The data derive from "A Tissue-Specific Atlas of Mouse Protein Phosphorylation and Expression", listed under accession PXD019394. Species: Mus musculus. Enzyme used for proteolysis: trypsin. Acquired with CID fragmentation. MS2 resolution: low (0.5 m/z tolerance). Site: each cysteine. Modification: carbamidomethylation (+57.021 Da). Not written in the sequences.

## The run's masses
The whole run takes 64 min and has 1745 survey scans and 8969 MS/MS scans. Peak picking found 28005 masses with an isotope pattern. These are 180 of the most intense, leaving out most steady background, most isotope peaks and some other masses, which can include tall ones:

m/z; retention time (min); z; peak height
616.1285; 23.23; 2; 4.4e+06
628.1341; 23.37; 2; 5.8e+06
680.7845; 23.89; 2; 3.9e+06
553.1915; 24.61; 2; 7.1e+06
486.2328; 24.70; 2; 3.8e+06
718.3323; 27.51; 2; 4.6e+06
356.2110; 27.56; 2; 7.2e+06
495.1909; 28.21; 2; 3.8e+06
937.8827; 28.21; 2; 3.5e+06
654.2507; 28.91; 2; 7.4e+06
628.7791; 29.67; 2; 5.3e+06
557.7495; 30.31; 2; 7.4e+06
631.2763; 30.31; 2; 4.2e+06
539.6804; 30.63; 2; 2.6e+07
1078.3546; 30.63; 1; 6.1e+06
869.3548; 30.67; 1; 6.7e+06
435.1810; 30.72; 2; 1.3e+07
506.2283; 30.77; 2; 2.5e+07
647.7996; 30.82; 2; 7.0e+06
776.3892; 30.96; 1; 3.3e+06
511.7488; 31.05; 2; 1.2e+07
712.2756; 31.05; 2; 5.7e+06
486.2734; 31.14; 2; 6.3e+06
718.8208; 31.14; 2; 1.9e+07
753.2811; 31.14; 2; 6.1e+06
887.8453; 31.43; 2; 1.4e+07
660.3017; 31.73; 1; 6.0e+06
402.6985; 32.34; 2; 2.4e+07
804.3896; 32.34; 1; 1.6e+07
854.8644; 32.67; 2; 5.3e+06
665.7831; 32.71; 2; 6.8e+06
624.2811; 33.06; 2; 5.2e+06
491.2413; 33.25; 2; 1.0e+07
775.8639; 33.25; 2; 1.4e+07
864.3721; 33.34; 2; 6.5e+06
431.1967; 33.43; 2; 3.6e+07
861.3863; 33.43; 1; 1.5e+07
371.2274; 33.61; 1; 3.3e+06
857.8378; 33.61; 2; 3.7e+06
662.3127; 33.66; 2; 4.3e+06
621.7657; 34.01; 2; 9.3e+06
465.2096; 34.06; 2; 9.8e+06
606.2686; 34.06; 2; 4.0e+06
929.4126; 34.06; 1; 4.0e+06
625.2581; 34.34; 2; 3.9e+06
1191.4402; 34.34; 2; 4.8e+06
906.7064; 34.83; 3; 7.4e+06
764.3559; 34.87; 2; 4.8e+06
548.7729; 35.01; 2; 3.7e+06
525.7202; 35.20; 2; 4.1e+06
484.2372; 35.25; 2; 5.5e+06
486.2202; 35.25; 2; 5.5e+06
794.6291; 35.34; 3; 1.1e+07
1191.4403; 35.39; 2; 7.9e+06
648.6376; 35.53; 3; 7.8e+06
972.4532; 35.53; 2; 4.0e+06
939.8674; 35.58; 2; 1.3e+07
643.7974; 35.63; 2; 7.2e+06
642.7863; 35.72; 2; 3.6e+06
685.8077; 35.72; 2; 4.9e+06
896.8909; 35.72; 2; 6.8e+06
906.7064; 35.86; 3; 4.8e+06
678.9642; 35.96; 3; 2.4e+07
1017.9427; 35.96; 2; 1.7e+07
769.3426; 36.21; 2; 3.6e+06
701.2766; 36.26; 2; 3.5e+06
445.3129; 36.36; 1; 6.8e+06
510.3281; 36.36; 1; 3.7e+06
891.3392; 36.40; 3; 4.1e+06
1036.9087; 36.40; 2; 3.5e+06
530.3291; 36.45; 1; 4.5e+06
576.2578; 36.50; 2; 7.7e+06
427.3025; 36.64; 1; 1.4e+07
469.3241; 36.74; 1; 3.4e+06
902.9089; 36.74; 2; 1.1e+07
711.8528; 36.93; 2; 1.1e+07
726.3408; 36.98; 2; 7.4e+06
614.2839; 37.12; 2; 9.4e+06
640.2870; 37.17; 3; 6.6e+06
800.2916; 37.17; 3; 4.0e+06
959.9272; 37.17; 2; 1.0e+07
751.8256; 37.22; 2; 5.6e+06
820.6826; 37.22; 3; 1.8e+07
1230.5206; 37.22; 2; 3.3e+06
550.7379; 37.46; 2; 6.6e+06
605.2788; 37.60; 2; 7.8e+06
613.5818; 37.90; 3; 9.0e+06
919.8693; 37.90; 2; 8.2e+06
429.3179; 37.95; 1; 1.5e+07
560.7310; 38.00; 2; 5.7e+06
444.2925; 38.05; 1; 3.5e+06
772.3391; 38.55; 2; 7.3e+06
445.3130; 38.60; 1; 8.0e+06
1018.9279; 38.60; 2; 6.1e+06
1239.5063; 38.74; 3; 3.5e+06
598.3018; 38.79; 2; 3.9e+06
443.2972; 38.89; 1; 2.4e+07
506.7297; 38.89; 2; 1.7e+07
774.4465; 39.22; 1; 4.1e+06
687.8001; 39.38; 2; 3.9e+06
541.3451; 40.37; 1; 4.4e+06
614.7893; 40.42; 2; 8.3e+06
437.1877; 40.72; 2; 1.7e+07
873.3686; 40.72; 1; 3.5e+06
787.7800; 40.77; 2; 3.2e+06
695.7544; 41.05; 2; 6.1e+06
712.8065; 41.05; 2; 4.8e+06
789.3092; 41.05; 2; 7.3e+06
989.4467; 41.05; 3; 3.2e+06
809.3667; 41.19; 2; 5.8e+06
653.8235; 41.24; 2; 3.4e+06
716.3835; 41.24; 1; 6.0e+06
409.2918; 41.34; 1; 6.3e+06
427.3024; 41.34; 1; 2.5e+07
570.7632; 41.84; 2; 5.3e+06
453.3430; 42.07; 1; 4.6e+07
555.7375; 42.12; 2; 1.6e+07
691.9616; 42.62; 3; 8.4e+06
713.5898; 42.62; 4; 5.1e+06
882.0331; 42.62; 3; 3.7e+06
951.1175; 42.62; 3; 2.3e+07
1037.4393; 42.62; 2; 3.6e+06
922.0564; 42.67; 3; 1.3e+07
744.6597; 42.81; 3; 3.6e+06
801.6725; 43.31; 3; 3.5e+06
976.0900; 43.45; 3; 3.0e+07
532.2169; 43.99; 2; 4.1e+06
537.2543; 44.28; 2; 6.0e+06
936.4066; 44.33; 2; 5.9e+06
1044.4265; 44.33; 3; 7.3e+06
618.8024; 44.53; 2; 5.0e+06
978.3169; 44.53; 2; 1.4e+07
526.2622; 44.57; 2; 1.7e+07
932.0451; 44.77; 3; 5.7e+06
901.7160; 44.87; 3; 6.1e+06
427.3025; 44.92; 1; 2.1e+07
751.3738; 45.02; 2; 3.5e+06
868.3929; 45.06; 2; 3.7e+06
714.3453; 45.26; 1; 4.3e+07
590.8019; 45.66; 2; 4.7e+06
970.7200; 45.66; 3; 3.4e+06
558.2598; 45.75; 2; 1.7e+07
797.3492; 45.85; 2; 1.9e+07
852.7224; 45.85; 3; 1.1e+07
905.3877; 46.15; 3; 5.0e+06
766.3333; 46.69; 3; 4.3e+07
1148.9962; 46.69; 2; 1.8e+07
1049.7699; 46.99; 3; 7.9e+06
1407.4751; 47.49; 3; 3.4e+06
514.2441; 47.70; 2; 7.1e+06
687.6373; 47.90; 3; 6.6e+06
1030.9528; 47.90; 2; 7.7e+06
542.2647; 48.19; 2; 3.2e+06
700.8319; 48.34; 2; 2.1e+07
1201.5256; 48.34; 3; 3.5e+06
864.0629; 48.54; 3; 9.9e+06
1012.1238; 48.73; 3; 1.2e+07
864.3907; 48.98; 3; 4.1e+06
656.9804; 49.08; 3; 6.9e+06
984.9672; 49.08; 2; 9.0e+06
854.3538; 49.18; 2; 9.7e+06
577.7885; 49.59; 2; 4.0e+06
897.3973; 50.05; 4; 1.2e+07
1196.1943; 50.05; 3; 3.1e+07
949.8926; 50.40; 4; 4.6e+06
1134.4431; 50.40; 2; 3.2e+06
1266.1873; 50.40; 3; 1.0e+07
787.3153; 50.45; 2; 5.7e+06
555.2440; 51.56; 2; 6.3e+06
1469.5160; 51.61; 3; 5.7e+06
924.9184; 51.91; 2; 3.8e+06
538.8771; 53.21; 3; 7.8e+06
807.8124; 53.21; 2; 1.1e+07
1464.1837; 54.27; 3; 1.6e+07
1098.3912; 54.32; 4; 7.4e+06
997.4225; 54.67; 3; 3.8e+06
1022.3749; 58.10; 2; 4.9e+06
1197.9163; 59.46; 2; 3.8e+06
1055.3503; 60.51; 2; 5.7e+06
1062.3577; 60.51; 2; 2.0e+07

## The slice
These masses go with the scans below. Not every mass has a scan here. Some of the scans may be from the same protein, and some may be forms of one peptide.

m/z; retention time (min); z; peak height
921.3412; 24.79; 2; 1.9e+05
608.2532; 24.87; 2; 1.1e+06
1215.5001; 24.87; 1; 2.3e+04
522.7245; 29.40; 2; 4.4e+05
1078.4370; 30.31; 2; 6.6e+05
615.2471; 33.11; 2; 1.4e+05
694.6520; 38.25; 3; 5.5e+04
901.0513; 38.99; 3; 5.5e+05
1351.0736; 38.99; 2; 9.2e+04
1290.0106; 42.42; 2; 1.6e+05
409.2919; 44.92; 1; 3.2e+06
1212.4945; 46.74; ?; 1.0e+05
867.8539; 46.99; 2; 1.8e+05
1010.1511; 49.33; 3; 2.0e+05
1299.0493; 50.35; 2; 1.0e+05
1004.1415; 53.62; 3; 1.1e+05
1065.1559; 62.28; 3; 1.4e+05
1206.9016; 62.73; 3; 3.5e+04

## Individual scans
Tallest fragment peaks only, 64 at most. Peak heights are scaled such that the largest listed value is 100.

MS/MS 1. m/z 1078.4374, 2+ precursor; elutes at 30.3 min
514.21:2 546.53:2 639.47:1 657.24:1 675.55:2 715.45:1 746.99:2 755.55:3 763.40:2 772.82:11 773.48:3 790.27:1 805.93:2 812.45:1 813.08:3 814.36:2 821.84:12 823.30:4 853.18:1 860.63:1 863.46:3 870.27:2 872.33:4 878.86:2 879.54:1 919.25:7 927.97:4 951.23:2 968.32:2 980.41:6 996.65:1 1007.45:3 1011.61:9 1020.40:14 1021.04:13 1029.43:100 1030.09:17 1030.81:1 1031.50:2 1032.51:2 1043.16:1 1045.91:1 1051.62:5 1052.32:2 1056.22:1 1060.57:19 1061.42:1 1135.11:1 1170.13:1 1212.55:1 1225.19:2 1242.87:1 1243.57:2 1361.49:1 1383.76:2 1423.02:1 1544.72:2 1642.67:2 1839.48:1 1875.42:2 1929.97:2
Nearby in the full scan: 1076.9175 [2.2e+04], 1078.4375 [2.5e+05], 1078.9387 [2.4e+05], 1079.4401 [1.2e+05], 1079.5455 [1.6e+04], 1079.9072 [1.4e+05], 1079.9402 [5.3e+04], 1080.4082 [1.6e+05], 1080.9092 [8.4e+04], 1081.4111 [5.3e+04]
Leading candidate: (-17.03)-QGDETPSTNNGS(+79.97)DDEKTGLK
Confidence: 45%
Other possibilities: (-17.03)-QGDETPS(+79.97)TNNGSDDEKTGLK (40%); (-17.03)-QGDETPST(+79.97)NNGSDDEKTGLK (10%)
These differ only in where the modification sits.
Marked peaks (best match): {"y6": 675.55, "y15-H3PO4++": 772.82, "y15-H2O++": 813.08, "y15++": 821.84, "y16-H3PO4++": 823.30, "y16-H2O++": 863.46, "y16++": 872.33, "y17-H2O++": 927.97, "parent-H3PO4++": 1029.43, "y10-H3PO4": 1031.50, "y15-H3PO4": 1544.72, "y15": 1642.67}

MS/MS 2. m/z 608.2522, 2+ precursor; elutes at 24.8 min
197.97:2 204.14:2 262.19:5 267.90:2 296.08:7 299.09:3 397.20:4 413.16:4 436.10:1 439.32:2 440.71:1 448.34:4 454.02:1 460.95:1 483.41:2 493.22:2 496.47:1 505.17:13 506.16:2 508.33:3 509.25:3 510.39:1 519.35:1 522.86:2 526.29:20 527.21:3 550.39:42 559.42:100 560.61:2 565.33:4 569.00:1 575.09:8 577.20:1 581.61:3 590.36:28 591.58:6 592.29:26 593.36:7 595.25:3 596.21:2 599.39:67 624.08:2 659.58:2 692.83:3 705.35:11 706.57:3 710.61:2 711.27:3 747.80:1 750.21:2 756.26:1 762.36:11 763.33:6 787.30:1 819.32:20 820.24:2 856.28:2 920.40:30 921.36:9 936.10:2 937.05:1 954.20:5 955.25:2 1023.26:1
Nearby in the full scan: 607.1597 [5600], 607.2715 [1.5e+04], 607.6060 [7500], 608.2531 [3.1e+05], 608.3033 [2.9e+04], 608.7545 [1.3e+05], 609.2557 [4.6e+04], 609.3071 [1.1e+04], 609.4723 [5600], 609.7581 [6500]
Leading candidate: S(+79.97)GATGGLSGGESR
Confidence: 99%
Other possibilities: none in contention
Marked peaks: {"y2": 262.19, "b3": 296.08, "b4-H3PO4": 299.09, "b4": 397.20, "b6-H3PO4": 413.16, "y4": 448.34, "y5": 505.17, "y5 13C": 506.16, "b7-H3PO4": 526.29, "b7-H3PO4 13C": 527.21, "parent-H3PO4++": 559.42, "y6": 592.29, "y6 13C": 593.36, "parent-H2O++": 599.39, "y7": 705.35, "b8": 711.27, "y8": 762.36, "y8 13C": 763.33, "y9": 819.32, "y9 13C": 820.24, "b11-H3PO4": 856.28, "y10": 920.40, "y10 13C": 921.36}

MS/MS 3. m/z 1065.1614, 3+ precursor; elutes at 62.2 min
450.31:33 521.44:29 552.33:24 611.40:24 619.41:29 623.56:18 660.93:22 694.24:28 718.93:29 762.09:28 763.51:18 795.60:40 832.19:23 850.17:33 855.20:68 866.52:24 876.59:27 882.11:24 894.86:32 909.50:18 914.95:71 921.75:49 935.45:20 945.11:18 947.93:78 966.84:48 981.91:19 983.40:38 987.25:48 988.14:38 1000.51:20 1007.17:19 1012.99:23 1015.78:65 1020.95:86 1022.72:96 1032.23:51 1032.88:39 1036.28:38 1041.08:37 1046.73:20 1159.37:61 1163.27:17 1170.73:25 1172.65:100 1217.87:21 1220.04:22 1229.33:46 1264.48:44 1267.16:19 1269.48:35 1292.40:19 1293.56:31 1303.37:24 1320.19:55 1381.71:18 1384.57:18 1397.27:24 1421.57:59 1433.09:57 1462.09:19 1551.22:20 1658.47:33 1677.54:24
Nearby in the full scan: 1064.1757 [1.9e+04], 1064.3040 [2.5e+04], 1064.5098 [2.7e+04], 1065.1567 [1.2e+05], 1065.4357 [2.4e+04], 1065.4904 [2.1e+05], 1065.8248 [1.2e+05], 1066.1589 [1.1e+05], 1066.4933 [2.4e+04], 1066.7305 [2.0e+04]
Leading candidate: (-17.03)-QLQPASELWSS(+79.97)DGAAGLVGS(+79.97)LQEVTIHEK
Confidence: 35%
Other possibilities: (-17.03)-QLQPASELWSS(+79.97)DGAAGLVGSLQEVT(+79.97)IHEK (25%); (-17.03)-QLQPASELWS(+79.97)SDGAAGLVGS(+79.97)LQEVTIHEK (20%); (-17.03)-QLQPASELWS(+79.97)SDGAAGLVGSLQEVT(+79.97)IHEK (15%)
These differ only in where the modification sits.
Marked peaks (best match): {"y14++": 795.60, "b8-H2O": 832.19, "b8": 850.17, "y7": 855.20, "y16++": 866.52, "y17++": 894.86, "y26+++": 947.93, "y8": 983.40, "b20-H3PO4++": 1000.51, "parent-H3PO4+++": 1032.23, "b9": 1036.28, "y21-H2O++": 1163.27, "y21++": 1172.65, "y22-H2O++": 1220.04, "y22++": 1229.33, "y23++": 1293.56, "y11-NH3": 1303.37, "y26++": 1421.57}

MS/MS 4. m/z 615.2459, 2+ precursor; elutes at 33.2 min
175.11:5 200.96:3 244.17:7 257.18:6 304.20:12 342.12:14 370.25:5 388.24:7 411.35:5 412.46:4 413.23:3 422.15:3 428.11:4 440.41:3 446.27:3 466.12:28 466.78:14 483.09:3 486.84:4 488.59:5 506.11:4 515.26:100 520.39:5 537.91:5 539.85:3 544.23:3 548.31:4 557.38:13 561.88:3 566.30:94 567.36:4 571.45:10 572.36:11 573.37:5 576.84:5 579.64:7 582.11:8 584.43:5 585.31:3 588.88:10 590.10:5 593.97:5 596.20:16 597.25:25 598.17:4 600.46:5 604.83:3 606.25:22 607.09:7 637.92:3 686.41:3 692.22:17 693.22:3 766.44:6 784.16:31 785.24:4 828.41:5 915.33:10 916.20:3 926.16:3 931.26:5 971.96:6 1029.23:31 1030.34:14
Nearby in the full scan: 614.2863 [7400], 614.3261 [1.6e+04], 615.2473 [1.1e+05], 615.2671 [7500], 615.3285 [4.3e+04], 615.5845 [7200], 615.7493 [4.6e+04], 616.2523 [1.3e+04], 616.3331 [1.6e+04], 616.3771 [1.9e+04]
Leading candidate: SLGGMS(+79.97)PSEER
Confidence: 98%
Other possibilities: none in contention
Marked peaks: {"y1": 175.11, "b2": 200.96, "y2": 304.20, "b5-H2O": 428.11, "b5": 446.27, "y9-H3PO4++": 466.12, "y9++ or b6-H3PO4": 515.26, "parent-H3PO4++": 566.30, "y10++": 571.45, "parent-H2O++": 606.25, "b7-H2O": 692.22, "b7-H2O 13C": 693.22, "y6": 784.16, "y6 13C": 785.24, "b9-H3PO4": 828.41, "y7": 915.33, "y7 13C": 916.20, "b9": 926.16, "y9-H3PO4": 931.26, "y9": 1029.23, "y9 13C": 1030.34}

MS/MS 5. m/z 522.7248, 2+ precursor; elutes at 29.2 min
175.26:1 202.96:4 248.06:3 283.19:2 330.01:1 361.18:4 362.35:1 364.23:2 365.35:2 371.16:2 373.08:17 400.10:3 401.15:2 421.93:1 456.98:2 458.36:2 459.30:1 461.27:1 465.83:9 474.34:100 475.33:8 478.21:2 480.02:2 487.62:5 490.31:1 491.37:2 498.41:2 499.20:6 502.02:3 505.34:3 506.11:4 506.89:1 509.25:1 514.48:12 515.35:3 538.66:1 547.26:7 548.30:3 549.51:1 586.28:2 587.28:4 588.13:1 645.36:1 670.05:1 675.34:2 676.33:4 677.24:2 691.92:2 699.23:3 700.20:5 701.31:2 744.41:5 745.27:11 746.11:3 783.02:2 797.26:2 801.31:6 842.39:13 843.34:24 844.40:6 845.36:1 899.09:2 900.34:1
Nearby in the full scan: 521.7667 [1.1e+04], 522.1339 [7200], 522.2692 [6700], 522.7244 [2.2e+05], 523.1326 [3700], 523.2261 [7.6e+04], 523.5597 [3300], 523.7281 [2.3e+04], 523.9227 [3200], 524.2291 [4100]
Leading candidate: AMS(+79.97)QGEITK
Confidence: 99%
Other possibilities: none in contention
Marked peaks: {"b2": 202.96, "y2": 248.06, "y3": 361.18, "y3 13C": 362.35, "y7-H3PO4++": 373.08, "b4-H3PO4": 400.10, "b4-H2O": 480.02, "parent-NH3++": 514.48, "y5": 547.26, "y5 13C": 548.30, "b6-H3PO4": 586.28, "y6": 675.34, "b7-H3PO4": 699.23, "y7-H3PO4": 744.41, "y7": 842.39}

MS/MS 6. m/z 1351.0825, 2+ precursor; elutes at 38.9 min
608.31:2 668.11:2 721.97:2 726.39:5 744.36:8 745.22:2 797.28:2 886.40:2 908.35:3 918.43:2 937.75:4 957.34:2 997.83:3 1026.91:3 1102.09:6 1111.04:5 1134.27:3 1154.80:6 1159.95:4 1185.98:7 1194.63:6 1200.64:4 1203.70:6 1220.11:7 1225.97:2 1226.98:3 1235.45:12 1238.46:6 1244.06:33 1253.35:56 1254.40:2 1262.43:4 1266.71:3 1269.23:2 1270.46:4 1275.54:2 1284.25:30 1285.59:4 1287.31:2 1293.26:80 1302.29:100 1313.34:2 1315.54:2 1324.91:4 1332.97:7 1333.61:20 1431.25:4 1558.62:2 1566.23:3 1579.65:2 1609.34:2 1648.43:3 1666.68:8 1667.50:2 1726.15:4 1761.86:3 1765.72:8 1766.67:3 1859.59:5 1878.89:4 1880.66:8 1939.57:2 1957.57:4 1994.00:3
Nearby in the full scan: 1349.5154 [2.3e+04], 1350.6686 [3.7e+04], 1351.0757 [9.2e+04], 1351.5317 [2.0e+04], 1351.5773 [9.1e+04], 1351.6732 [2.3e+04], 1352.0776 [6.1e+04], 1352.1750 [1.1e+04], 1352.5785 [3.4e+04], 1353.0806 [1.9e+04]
Leading candidate: S(+79.97)QSAS(+79.97)SIDVSTHAPSEAAAGPGSELGK
Confidence: 25%
Other possibilities: S(+79.97)QSASS(+79.97)IDVSTHAPSEAAAGPGSELGK (25%); SQS(+79.97)AS(+79.97)SIDVSTHAPSEAAAGPGSELGK (15%); SQS(+79.97)ASS(+79.97)IDVSTHAPSEAAAGPGSELGK (15%)
These differ only in where the modification sits.
Marked peaks (best match): {"y8": 744.36, "y8 13C": 745.22, "y9-H2O": 797.28, "y10": 886.40, "y11": 957.34, "y24-H3PO4++": 1111.04, "y24++": 1159.95, "b25-H3PO4++": 1200.64, "b12-H3PO4": 1262.43, "y14": 1270.46, "parent-H3PO4++": 1302.29, "b13": 1431.25, "y17": 1579.65, "y18": 1666.68, "y18 13C": 1667.50, "y19": 1765.72, "y19 13C": 1766.67, "b19-H3PO4": 1859.59, "y20": 1880.66, "b19-H2O": 1939.57, "b19": 1957.57, "y21": 1994.00}

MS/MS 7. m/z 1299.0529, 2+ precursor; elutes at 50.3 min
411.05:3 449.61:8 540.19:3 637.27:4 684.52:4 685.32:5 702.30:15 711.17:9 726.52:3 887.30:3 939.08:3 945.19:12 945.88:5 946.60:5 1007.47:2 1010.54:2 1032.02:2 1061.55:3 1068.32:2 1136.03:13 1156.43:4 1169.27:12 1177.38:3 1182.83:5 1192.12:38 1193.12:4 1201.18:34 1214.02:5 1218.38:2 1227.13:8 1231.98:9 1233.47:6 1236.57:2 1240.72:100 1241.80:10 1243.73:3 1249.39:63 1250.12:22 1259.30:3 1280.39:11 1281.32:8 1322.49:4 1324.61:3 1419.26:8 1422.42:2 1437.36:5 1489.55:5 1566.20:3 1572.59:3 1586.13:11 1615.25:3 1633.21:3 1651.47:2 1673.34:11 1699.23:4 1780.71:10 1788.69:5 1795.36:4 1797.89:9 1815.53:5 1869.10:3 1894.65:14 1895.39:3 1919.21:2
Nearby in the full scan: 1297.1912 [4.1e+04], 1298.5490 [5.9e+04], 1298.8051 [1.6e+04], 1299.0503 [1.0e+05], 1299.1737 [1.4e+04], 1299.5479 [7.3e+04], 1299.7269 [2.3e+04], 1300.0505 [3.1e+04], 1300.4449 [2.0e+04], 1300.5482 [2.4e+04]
Leading candidate: VNLWKS(+79.97)DSS(+79.97)LETMENPGVMGNK as its M+1 isotope
Confidence: 45%
Other possibilities: VNLWKS(+79.97)DSSLET(+79.97)MENPGVMGNK as its M+1 isotope (15%); VNLWKS(+79.97)DS(+79.97)SLETMENPGVMGNK as its M+1 isotope (10%); VNLWKSDS(+79.97)S(+79.97)LETMENPGVMGNK as its M+1 isotope (5%)
These differ only in where the modification sits.
Marked peaks (best match): {"y7-NH3": 685.32, "y7": 702.30, "y9": 945.19, "y20++": 1192.12, "parent-H3PO4++": 1249.39, "b12-H3PO4": 1422.42, "b13": 1651.47, "y15": 1673.34, "b14": 1780.71, "y16": 1788.69, "b15": 1894.65}

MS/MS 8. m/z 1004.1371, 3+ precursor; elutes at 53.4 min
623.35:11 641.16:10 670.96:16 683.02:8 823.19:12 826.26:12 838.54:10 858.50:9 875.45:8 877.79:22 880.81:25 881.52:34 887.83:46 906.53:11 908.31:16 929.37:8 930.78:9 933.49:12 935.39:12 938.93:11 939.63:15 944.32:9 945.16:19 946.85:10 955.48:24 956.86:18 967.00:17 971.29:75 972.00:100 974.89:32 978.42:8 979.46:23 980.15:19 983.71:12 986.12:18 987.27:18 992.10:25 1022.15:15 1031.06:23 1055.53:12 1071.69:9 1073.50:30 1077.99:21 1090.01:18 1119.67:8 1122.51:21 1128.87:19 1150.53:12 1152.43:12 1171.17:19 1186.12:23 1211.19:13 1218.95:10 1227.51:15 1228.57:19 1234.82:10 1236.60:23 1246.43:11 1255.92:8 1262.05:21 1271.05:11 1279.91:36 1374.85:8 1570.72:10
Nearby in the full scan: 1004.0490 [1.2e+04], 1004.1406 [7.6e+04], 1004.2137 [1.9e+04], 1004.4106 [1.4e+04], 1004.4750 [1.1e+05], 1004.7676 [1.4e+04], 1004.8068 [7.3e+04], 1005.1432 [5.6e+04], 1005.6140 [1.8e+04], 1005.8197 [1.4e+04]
Leading candidate: (-17.03)-QVVQTPNTVLSTPFRT(+79.97)PSNGAEGLT(+79.97)PR
Confidence: 55%
Other possibilities: (-17.03)-QVVQTPNTVLSTPFRTPS(+79.97)NGAEGLT(+79.97)PR (15%); (-17.03)-QVVQTPNTVLST(+79.97)PFRTPSNGAEGLT(+79.97)PR (10%)
These differ only in where the modification sits.
Marked peaks (best match): {"y5": 623.35, "y7 or y14-H2O++": 823.19, "y16++": 930.78, "b9-NH3": 933.49, "parent-H3PO4+++": 971.29, "y17++": 974.89, "y18++": 1031.06, "b11": 1150.53, "y22++": 1236.60, "b24++": 1279.91}

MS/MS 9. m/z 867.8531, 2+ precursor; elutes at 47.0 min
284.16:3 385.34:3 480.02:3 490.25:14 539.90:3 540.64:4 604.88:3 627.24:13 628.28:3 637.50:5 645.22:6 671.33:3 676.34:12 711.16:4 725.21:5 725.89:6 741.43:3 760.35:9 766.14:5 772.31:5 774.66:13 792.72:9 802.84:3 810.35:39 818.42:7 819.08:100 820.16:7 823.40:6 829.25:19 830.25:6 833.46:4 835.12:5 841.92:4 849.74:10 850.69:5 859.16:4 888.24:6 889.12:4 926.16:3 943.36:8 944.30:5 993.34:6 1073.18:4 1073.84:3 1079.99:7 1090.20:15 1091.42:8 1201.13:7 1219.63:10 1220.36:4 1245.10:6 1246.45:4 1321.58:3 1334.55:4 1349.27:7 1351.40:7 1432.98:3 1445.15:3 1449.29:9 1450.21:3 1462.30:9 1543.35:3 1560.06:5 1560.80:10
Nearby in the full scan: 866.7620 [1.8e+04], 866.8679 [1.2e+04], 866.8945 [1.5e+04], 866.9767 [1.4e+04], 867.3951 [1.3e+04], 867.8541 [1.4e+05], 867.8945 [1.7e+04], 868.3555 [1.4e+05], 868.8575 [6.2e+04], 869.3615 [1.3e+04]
Leading candidate: SVVTEEFNGS(+79.97)DWER
Confidence: 99%
Other possibilities: none in contention
Marked peaks: {"y3": 490.25, "b6-H2O": 627.24, "b6-H2O 13C": 628.28, "b6": 645.22, "y11-H3PO4++": 676.34, "y5": 772.31, "y12++ or b7-H2O": 774.66, "parent-H3PO4++": 819.08, "y6": 829.25, "y6 13C": 830.25, "y7": 943.36, "y7 13C": 944.30, "y8": 1090.20, "y9": 1219.63, "y11-H3PO4": 1351.40, "y11": 1449.29, "y11 13C": 1450.21, "b13": 1560.80}

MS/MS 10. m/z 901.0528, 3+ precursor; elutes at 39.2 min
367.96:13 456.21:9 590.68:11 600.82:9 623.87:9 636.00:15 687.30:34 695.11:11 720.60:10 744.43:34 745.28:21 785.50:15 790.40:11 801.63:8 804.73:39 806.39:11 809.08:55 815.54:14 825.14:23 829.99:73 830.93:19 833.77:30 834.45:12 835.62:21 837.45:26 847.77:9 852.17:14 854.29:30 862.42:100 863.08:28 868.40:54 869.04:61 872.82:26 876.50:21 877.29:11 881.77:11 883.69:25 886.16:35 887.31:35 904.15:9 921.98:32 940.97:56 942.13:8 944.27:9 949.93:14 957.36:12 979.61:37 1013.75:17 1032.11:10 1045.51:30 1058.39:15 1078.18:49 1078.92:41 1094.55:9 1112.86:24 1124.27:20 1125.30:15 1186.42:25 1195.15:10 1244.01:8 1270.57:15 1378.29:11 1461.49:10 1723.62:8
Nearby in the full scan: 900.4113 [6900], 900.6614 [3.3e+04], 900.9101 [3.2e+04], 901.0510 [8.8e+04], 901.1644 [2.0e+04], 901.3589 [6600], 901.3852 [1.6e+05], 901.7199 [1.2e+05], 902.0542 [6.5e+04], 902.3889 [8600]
Leading candidate: S(+79.97)QSASS(+79.97)IDVSTHAPSEAAAGPGSELGK
Confidence: 30%
Other possibilities: S(+79.97)QSAS(+79.97)SIDVSTHAPSEAAAGPGSELGK (25%); SQS(+79.97)ASS(+79.97)IDVSTHAPSEAAAGPGSELGK (15%); S(+79.97)QS(+79.97)ASSIDVSTHAPSEAAAGPGSELGK (10%)
These differ only in where the modification sits.
Marked peaks (best match): {"y14++": 636.00, "y7": 687.30, "y8": 744.43, "y8 13C": 745.28, "y17++": 790.40, "y9": 815.54, "y18++": 833.77, "parent-H3PO4+++": 868.40, "b16++": 872.82, "y19++": 883.69, "y10": 886.16, "y20++": 940.97, "b18++": 944.27, "y11": 957.36, "b19++": 979.61, "y22-H3PO4++": 1032.11, "y23++": 1124.27, "y14": 1270.57}

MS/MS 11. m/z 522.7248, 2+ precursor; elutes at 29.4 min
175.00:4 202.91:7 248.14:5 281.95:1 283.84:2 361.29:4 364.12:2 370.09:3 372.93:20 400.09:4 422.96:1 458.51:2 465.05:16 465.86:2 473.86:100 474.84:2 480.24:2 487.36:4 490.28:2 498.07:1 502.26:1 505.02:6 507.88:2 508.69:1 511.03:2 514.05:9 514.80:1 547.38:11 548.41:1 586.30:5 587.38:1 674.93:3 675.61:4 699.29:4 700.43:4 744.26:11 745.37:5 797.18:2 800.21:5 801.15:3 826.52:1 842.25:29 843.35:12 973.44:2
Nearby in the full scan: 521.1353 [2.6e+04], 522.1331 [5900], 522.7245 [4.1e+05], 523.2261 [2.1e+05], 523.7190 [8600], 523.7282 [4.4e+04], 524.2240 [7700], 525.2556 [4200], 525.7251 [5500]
The same precursor as scan 5 and at about the same time. Recurring here: scan 5's b2, y2, y3, y5 and y7.
Leading candidate: AMS(+79.97)QGEITK
Confidence: 99%
Other possibilities: none in contention
Marked peaks: {"a2": 175.00, "b2": 202.91, "y2": 248.14, "y3": 361.29, "b3": 370.09, "y7-H3PO4++": 372.93, "b4-H3PO4": 400.09, "parent-H3PO4++": 473.86, "y8++": 487.36, "y4": 490.28, "parent-H2O++": 514.05, "y5": 547.38, "y5 13C": 548.41, "b6-H3PO4": 586.30, "b6-H3PO4 13C": 587.38, "b7-H3PO4": 699.29, "y7-H3PO4": 744.26, "y7-H3PO4 13C": 745.37, "b7": 797.18, "b8-H3PO4": 800.21, "y7": 842.25, "y7 13C": 843.35}

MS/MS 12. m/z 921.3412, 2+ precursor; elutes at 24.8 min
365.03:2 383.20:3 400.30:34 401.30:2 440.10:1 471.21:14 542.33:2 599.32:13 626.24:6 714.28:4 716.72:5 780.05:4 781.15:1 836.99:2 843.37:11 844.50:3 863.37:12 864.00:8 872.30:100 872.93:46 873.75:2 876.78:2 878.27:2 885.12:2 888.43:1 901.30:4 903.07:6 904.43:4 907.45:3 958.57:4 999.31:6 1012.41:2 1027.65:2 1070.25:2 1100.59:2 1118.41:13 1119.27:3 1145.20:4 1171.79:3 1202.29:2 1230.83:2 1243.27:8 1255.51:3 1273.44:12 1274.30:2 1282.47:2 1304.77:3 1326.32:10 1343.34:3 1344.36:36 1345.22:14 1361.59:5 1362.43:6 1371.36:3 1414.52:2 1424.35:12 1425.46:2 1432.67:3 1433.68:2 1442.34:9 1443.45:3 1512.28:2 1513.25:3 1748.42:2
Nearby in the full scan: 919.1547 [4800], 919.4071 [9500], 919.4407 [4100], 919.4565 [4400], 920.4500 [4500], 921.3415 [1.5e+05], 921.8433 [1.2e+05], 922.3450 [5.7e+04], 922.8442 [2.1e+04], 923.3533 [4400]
Leading candidate: GGAGS(+79.97)AGGECDEDGAAPAGR
Confidence: 99%
Other possibilities: none in contention
Marked peaks: {"y4": 400.30, "y4 13C": 401.30, "b7-H3PO4": 440.10, "y5": 471.21, "y6": 542.33, "y7": 599.32, "b9-H3PO4": 626.24, "y8": 714.28, "y15++": 716.72, "y17-H3PO4++": 780.05, "y9": 843.37, "y9 13C": 844.50, "parent-H3PO4++": 872.30, "b11-H3PO4": 901.30, "b11": 999.31, "y11": 1118.41, "y11 13C": 1119.27, "b14-H3PO4": 1202.29, "b13": 1243.27, "b15-H3PO4": 1273.44, "b15-H3PO4 13C": 1274.30, "b16-H3PO4": 1344.36, "b16-H3PO4 13C": 1345.22, "y14": 1361.59, "b15": 1371.36, "b16-H2O": 1424.35, "b16-H2O 13C": 1425.46, "y15": 1432.67, "y15 13C": 1433.68, "b16": 1442.34, "b16 13C": 1443.45}

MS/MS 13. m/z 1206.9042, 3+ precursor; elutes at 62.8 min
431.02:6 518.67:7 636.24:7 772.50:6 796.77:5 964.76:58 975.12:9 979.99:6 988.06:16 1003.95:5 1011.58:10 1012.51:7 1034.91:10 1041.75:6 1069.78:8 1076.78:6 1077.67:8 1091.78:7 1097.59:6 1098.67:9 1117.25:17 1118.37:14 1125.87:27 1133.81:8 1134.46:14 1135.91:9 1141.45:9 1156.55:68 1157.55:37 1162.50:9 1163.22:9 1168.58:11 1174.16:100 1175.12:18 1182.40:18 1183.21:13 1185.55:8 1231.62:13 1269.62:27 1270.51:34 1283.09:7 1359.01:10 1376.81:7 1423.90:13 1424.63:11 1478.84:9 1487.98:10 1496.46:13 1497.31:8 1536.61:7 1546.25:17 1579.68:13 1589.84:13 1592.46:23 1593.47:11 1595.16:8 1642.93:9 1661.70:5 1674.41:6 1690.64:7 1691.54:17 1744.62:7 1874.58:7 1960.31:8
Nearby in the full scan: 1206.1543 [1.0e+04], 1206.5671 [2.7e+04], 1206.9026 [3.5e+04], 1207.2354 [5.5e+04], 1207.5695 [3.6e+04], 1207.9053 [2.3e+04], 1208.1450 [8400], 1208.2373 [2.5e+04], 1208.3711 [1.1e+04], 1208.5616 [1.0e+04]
Leading candidate: S(+79.97)EEDKQLANS(+79.97)LESVGPIDYILPSCGIIVSAPR as its M+1 isotope
Confidence: 40%
Other possibilities: S(+79.97)EEDKQLANSLES(+79.97)VGPIDYILPSCGIIVSAPR as its M+1 isotope (35%); SEEDKQLANS(+79.97)LES(+79.97)VGPIDYILPSCGIIVSAPR as its M+1 isotope (15%)
These differ only in where the modification sits.
Marked peaks (best match): {"b14-H3PO4++": 796.77, "y18++": 964.76, "b18-H3PO4++": 988.06, "b19-H3PO4++": 1069.78, "b20-H3PO4++": 1125.87, "y11": 1156.55, "y11 13C": 1157.55, "parent-H3PO4+++": 1174.16, "b21-H3PO4++": 1182.40, "b21++": 1231.62, "y12": 1269.62, "y24-H3PO4++": 1270.51, "b27-H3PO4++": 1496.46, "b14-H3PO4": 1592.46, "b14-H3PO4 13C": 1593.47, "b28++": 1595.16, "y15-H2O": 1642.93, "y30++": 1661.70, "b14": 1690.64}

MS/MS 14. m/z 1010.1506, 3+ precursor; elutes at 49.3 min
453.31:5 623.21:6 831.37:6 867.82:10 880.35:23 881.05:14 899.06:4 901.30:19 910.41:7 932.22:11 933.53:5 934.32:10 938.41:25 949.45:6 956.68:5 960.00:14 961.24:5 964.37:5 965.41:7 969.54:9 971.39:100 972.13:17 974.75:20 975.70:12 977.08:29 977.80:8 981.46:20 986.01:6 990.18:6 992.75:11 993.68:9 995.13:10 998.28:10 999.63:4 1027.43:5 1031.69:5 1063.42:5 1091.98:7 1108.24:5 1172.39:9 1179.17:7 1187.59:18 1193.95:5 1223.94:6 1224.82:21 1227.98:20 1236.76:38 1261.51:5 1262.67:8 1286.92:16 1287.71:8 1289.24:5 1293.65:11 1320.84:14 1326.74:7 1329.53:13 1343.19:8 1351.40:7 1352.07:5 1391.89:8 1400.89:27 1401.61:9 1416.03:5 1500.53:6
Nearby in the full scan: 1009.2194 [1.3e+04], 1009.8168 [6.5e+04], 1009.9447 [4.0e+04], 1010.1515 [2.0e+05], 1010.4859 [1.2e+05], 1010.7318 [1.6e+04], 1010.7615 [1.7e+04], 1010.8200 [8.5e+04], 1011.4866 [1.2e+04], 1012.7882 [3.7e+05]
Leading candidate: QVVQTPNTVLSTPFRT(+79.97)PSN(+0.98)GAEGLT(+79.97)PR
Confidence: 65%
Other possibilities: QVVQTPNTVLSTPFRT(+79.97)PSNGAEGLT(+79.97)PR as its M+1 isotope (10%); QVVQTPNTVLSTPFRTPS(+79.97)NGAEGLT(+79.97)PR as its M+1 isotope (5%)
Marked peaks (best match): {"y3": 453.31, "y5": 623.21, "y8": 880.35, "y15++": 881.05, "b9-H2O": 949.45, "parent-H3PO4+++": 977.80, "y18++": 1031.69, "y22++": 1236.76, "y12-H3PO4": 1262.67, "y25++ or y26-H3PO4++": 1401.61}

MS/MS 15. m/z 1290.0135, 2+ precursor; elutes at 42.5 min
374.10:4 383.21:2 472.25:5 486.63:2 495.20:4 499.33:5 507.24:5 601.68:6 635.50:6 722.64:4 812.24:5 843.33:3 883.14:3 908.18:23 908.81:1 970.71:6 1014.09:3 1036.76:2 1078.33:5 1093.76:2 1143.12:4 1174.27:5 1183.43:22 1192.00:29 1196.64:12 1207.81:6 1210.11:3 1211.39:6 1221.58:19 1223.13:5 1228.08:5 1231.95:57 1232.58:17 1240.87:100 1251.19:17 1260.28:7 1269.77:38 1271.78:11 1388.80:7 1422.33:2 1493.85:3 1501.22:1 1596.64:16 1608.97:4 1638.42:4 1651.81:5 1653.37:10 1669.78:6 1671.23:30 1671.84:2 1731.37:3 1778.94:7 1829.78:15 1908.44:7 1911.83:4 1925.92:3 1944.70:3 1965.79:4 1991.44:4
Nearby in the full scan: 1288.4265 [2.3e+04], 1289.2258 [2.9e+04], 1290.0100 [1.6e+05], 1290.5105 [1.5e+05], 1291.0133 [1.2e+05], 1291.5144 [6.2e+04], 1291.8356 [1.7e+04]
Leading candidate: DIAS(+79.97)ETDEHLS(+79.97)PTDGESYPVEK
Confidence: 65%
Other possibilities: DIASET(+79.97)DEHLS(+79.97)PTDGESYPVEK (25%)
These differ only in where the modification sits.
Marked peaks (best match): {"y4": 472.25, "y5": 635.50, "y6": 722.64, "b7": 812.24, "b8-H3PO4": 843.33, "y8": 908.18, "b9": 1078.33, "y21-H3PO4++": 1183.43, "y11": 1221.58, "y21++": 1232.58, "parent-H3PO4++": 1240.87, "b11-H3PO4": 1260.28, "b14-H2O": 1653.37, "y15-H3PO4": 1669.78, "a16": 1829.78, "b17": 1944.70, "y17-H2O": 1965.79}

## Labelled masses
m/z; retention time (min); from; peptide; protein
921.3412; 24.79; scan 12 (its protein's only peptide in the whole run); GGAGS(+79.97)AGGECDEDGAAPAGR; Fam241a (rests on one peptide)
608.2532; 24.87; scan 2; S(+79.97)GATGGLSGGESR; Cenpv
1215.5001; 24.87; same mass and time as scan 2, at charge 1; S(+79.97)GATGGLSGGESR; Cenpv
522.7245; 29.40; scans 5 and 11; AMS(+79.97)QGEITK; Myo9a
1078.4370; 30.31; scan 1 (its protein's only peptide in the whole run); (-17.03)-QGDETPSTNNGS(+79.97)DDEKTGLK (site uncertain); Rabgap1 (rests on one peptide)
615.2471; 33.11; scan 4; SLGGMS(+79.97)PSEER; Myo9a
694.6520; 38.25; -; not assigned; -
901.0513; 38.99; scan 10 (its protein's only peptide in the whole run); S(+79.97)QSASS(+79.97)IDVSTHAPSEAAAGPGSELGK (only a guess); Inpp5f, if the peptide is right (rests on one peptide)
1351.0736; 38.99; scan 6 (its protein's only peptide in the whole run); S(+79.97)QSAS(+79.97)SIDVSTHAPSEAAAGPGSELGK (only a guess); Inpp5f, if the peptide is right (rests on one peptide)
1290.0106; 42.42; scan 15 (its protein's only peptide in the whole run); DIAS(+79.97)ETDEHLS(+79.97)PTDGESYPVEK (site uncertain); Akap17b (rests on one peptide)
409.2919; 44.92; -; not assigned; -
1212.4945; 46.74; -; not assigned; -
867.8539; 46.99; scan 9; SVVTEEFNGS(+79.97)DWER; Cenpv
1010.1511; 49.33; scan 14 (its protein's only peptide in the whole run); QVVQTPNTVLSTPFRT(+79.97)PSN(+0.98)GAEGLT(+79.97)PR (uncertain); Cdc5l, if the peptide is right (rests on one peptide)
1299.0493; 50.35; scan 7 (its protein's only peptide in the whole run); VNLWKS(+79.97)DSS(+79.97)LETMENPGVMGNK as its M+1 isotope (only a guess); Inpp5f, if the peptide is right (rests on one peptide)
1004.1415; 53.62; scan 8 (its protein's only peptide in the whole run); (-17.03)-QVVQTPNTVLSTPFRT(+79.97)PSNGAEGLT(+79.97)PR (site uncertain); Cdc5l (rests on one peptide)
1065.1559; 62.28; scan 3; (-17.03)-QLQPASELWSS(+79.97)DGAAGLVGS(+79.97)LQEVTIHEK (site uncertain); Anapc1
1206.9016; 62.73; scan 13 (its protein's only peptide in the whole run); S(+79.97)EEDKQLANS(+79.97)LESVGPIDYILPSCGIIVSAPR as its M+1 isotope (site uncertain); Inpp5f (rests on one peptide)

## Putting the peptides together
- Scans 2 and 9: 2 peptides of Centromere protein V (Cenpv, Q9CXS4). These scans cover residues 18-30 and 225-238 of its 252 residues.
- Scans 4, 5 and 11: 2 peptides of Unconventional myosin-IXa (Myo9a, Q8C170). These scans cover residues 1295-1305 and 1734-1742 of its 2542 residues.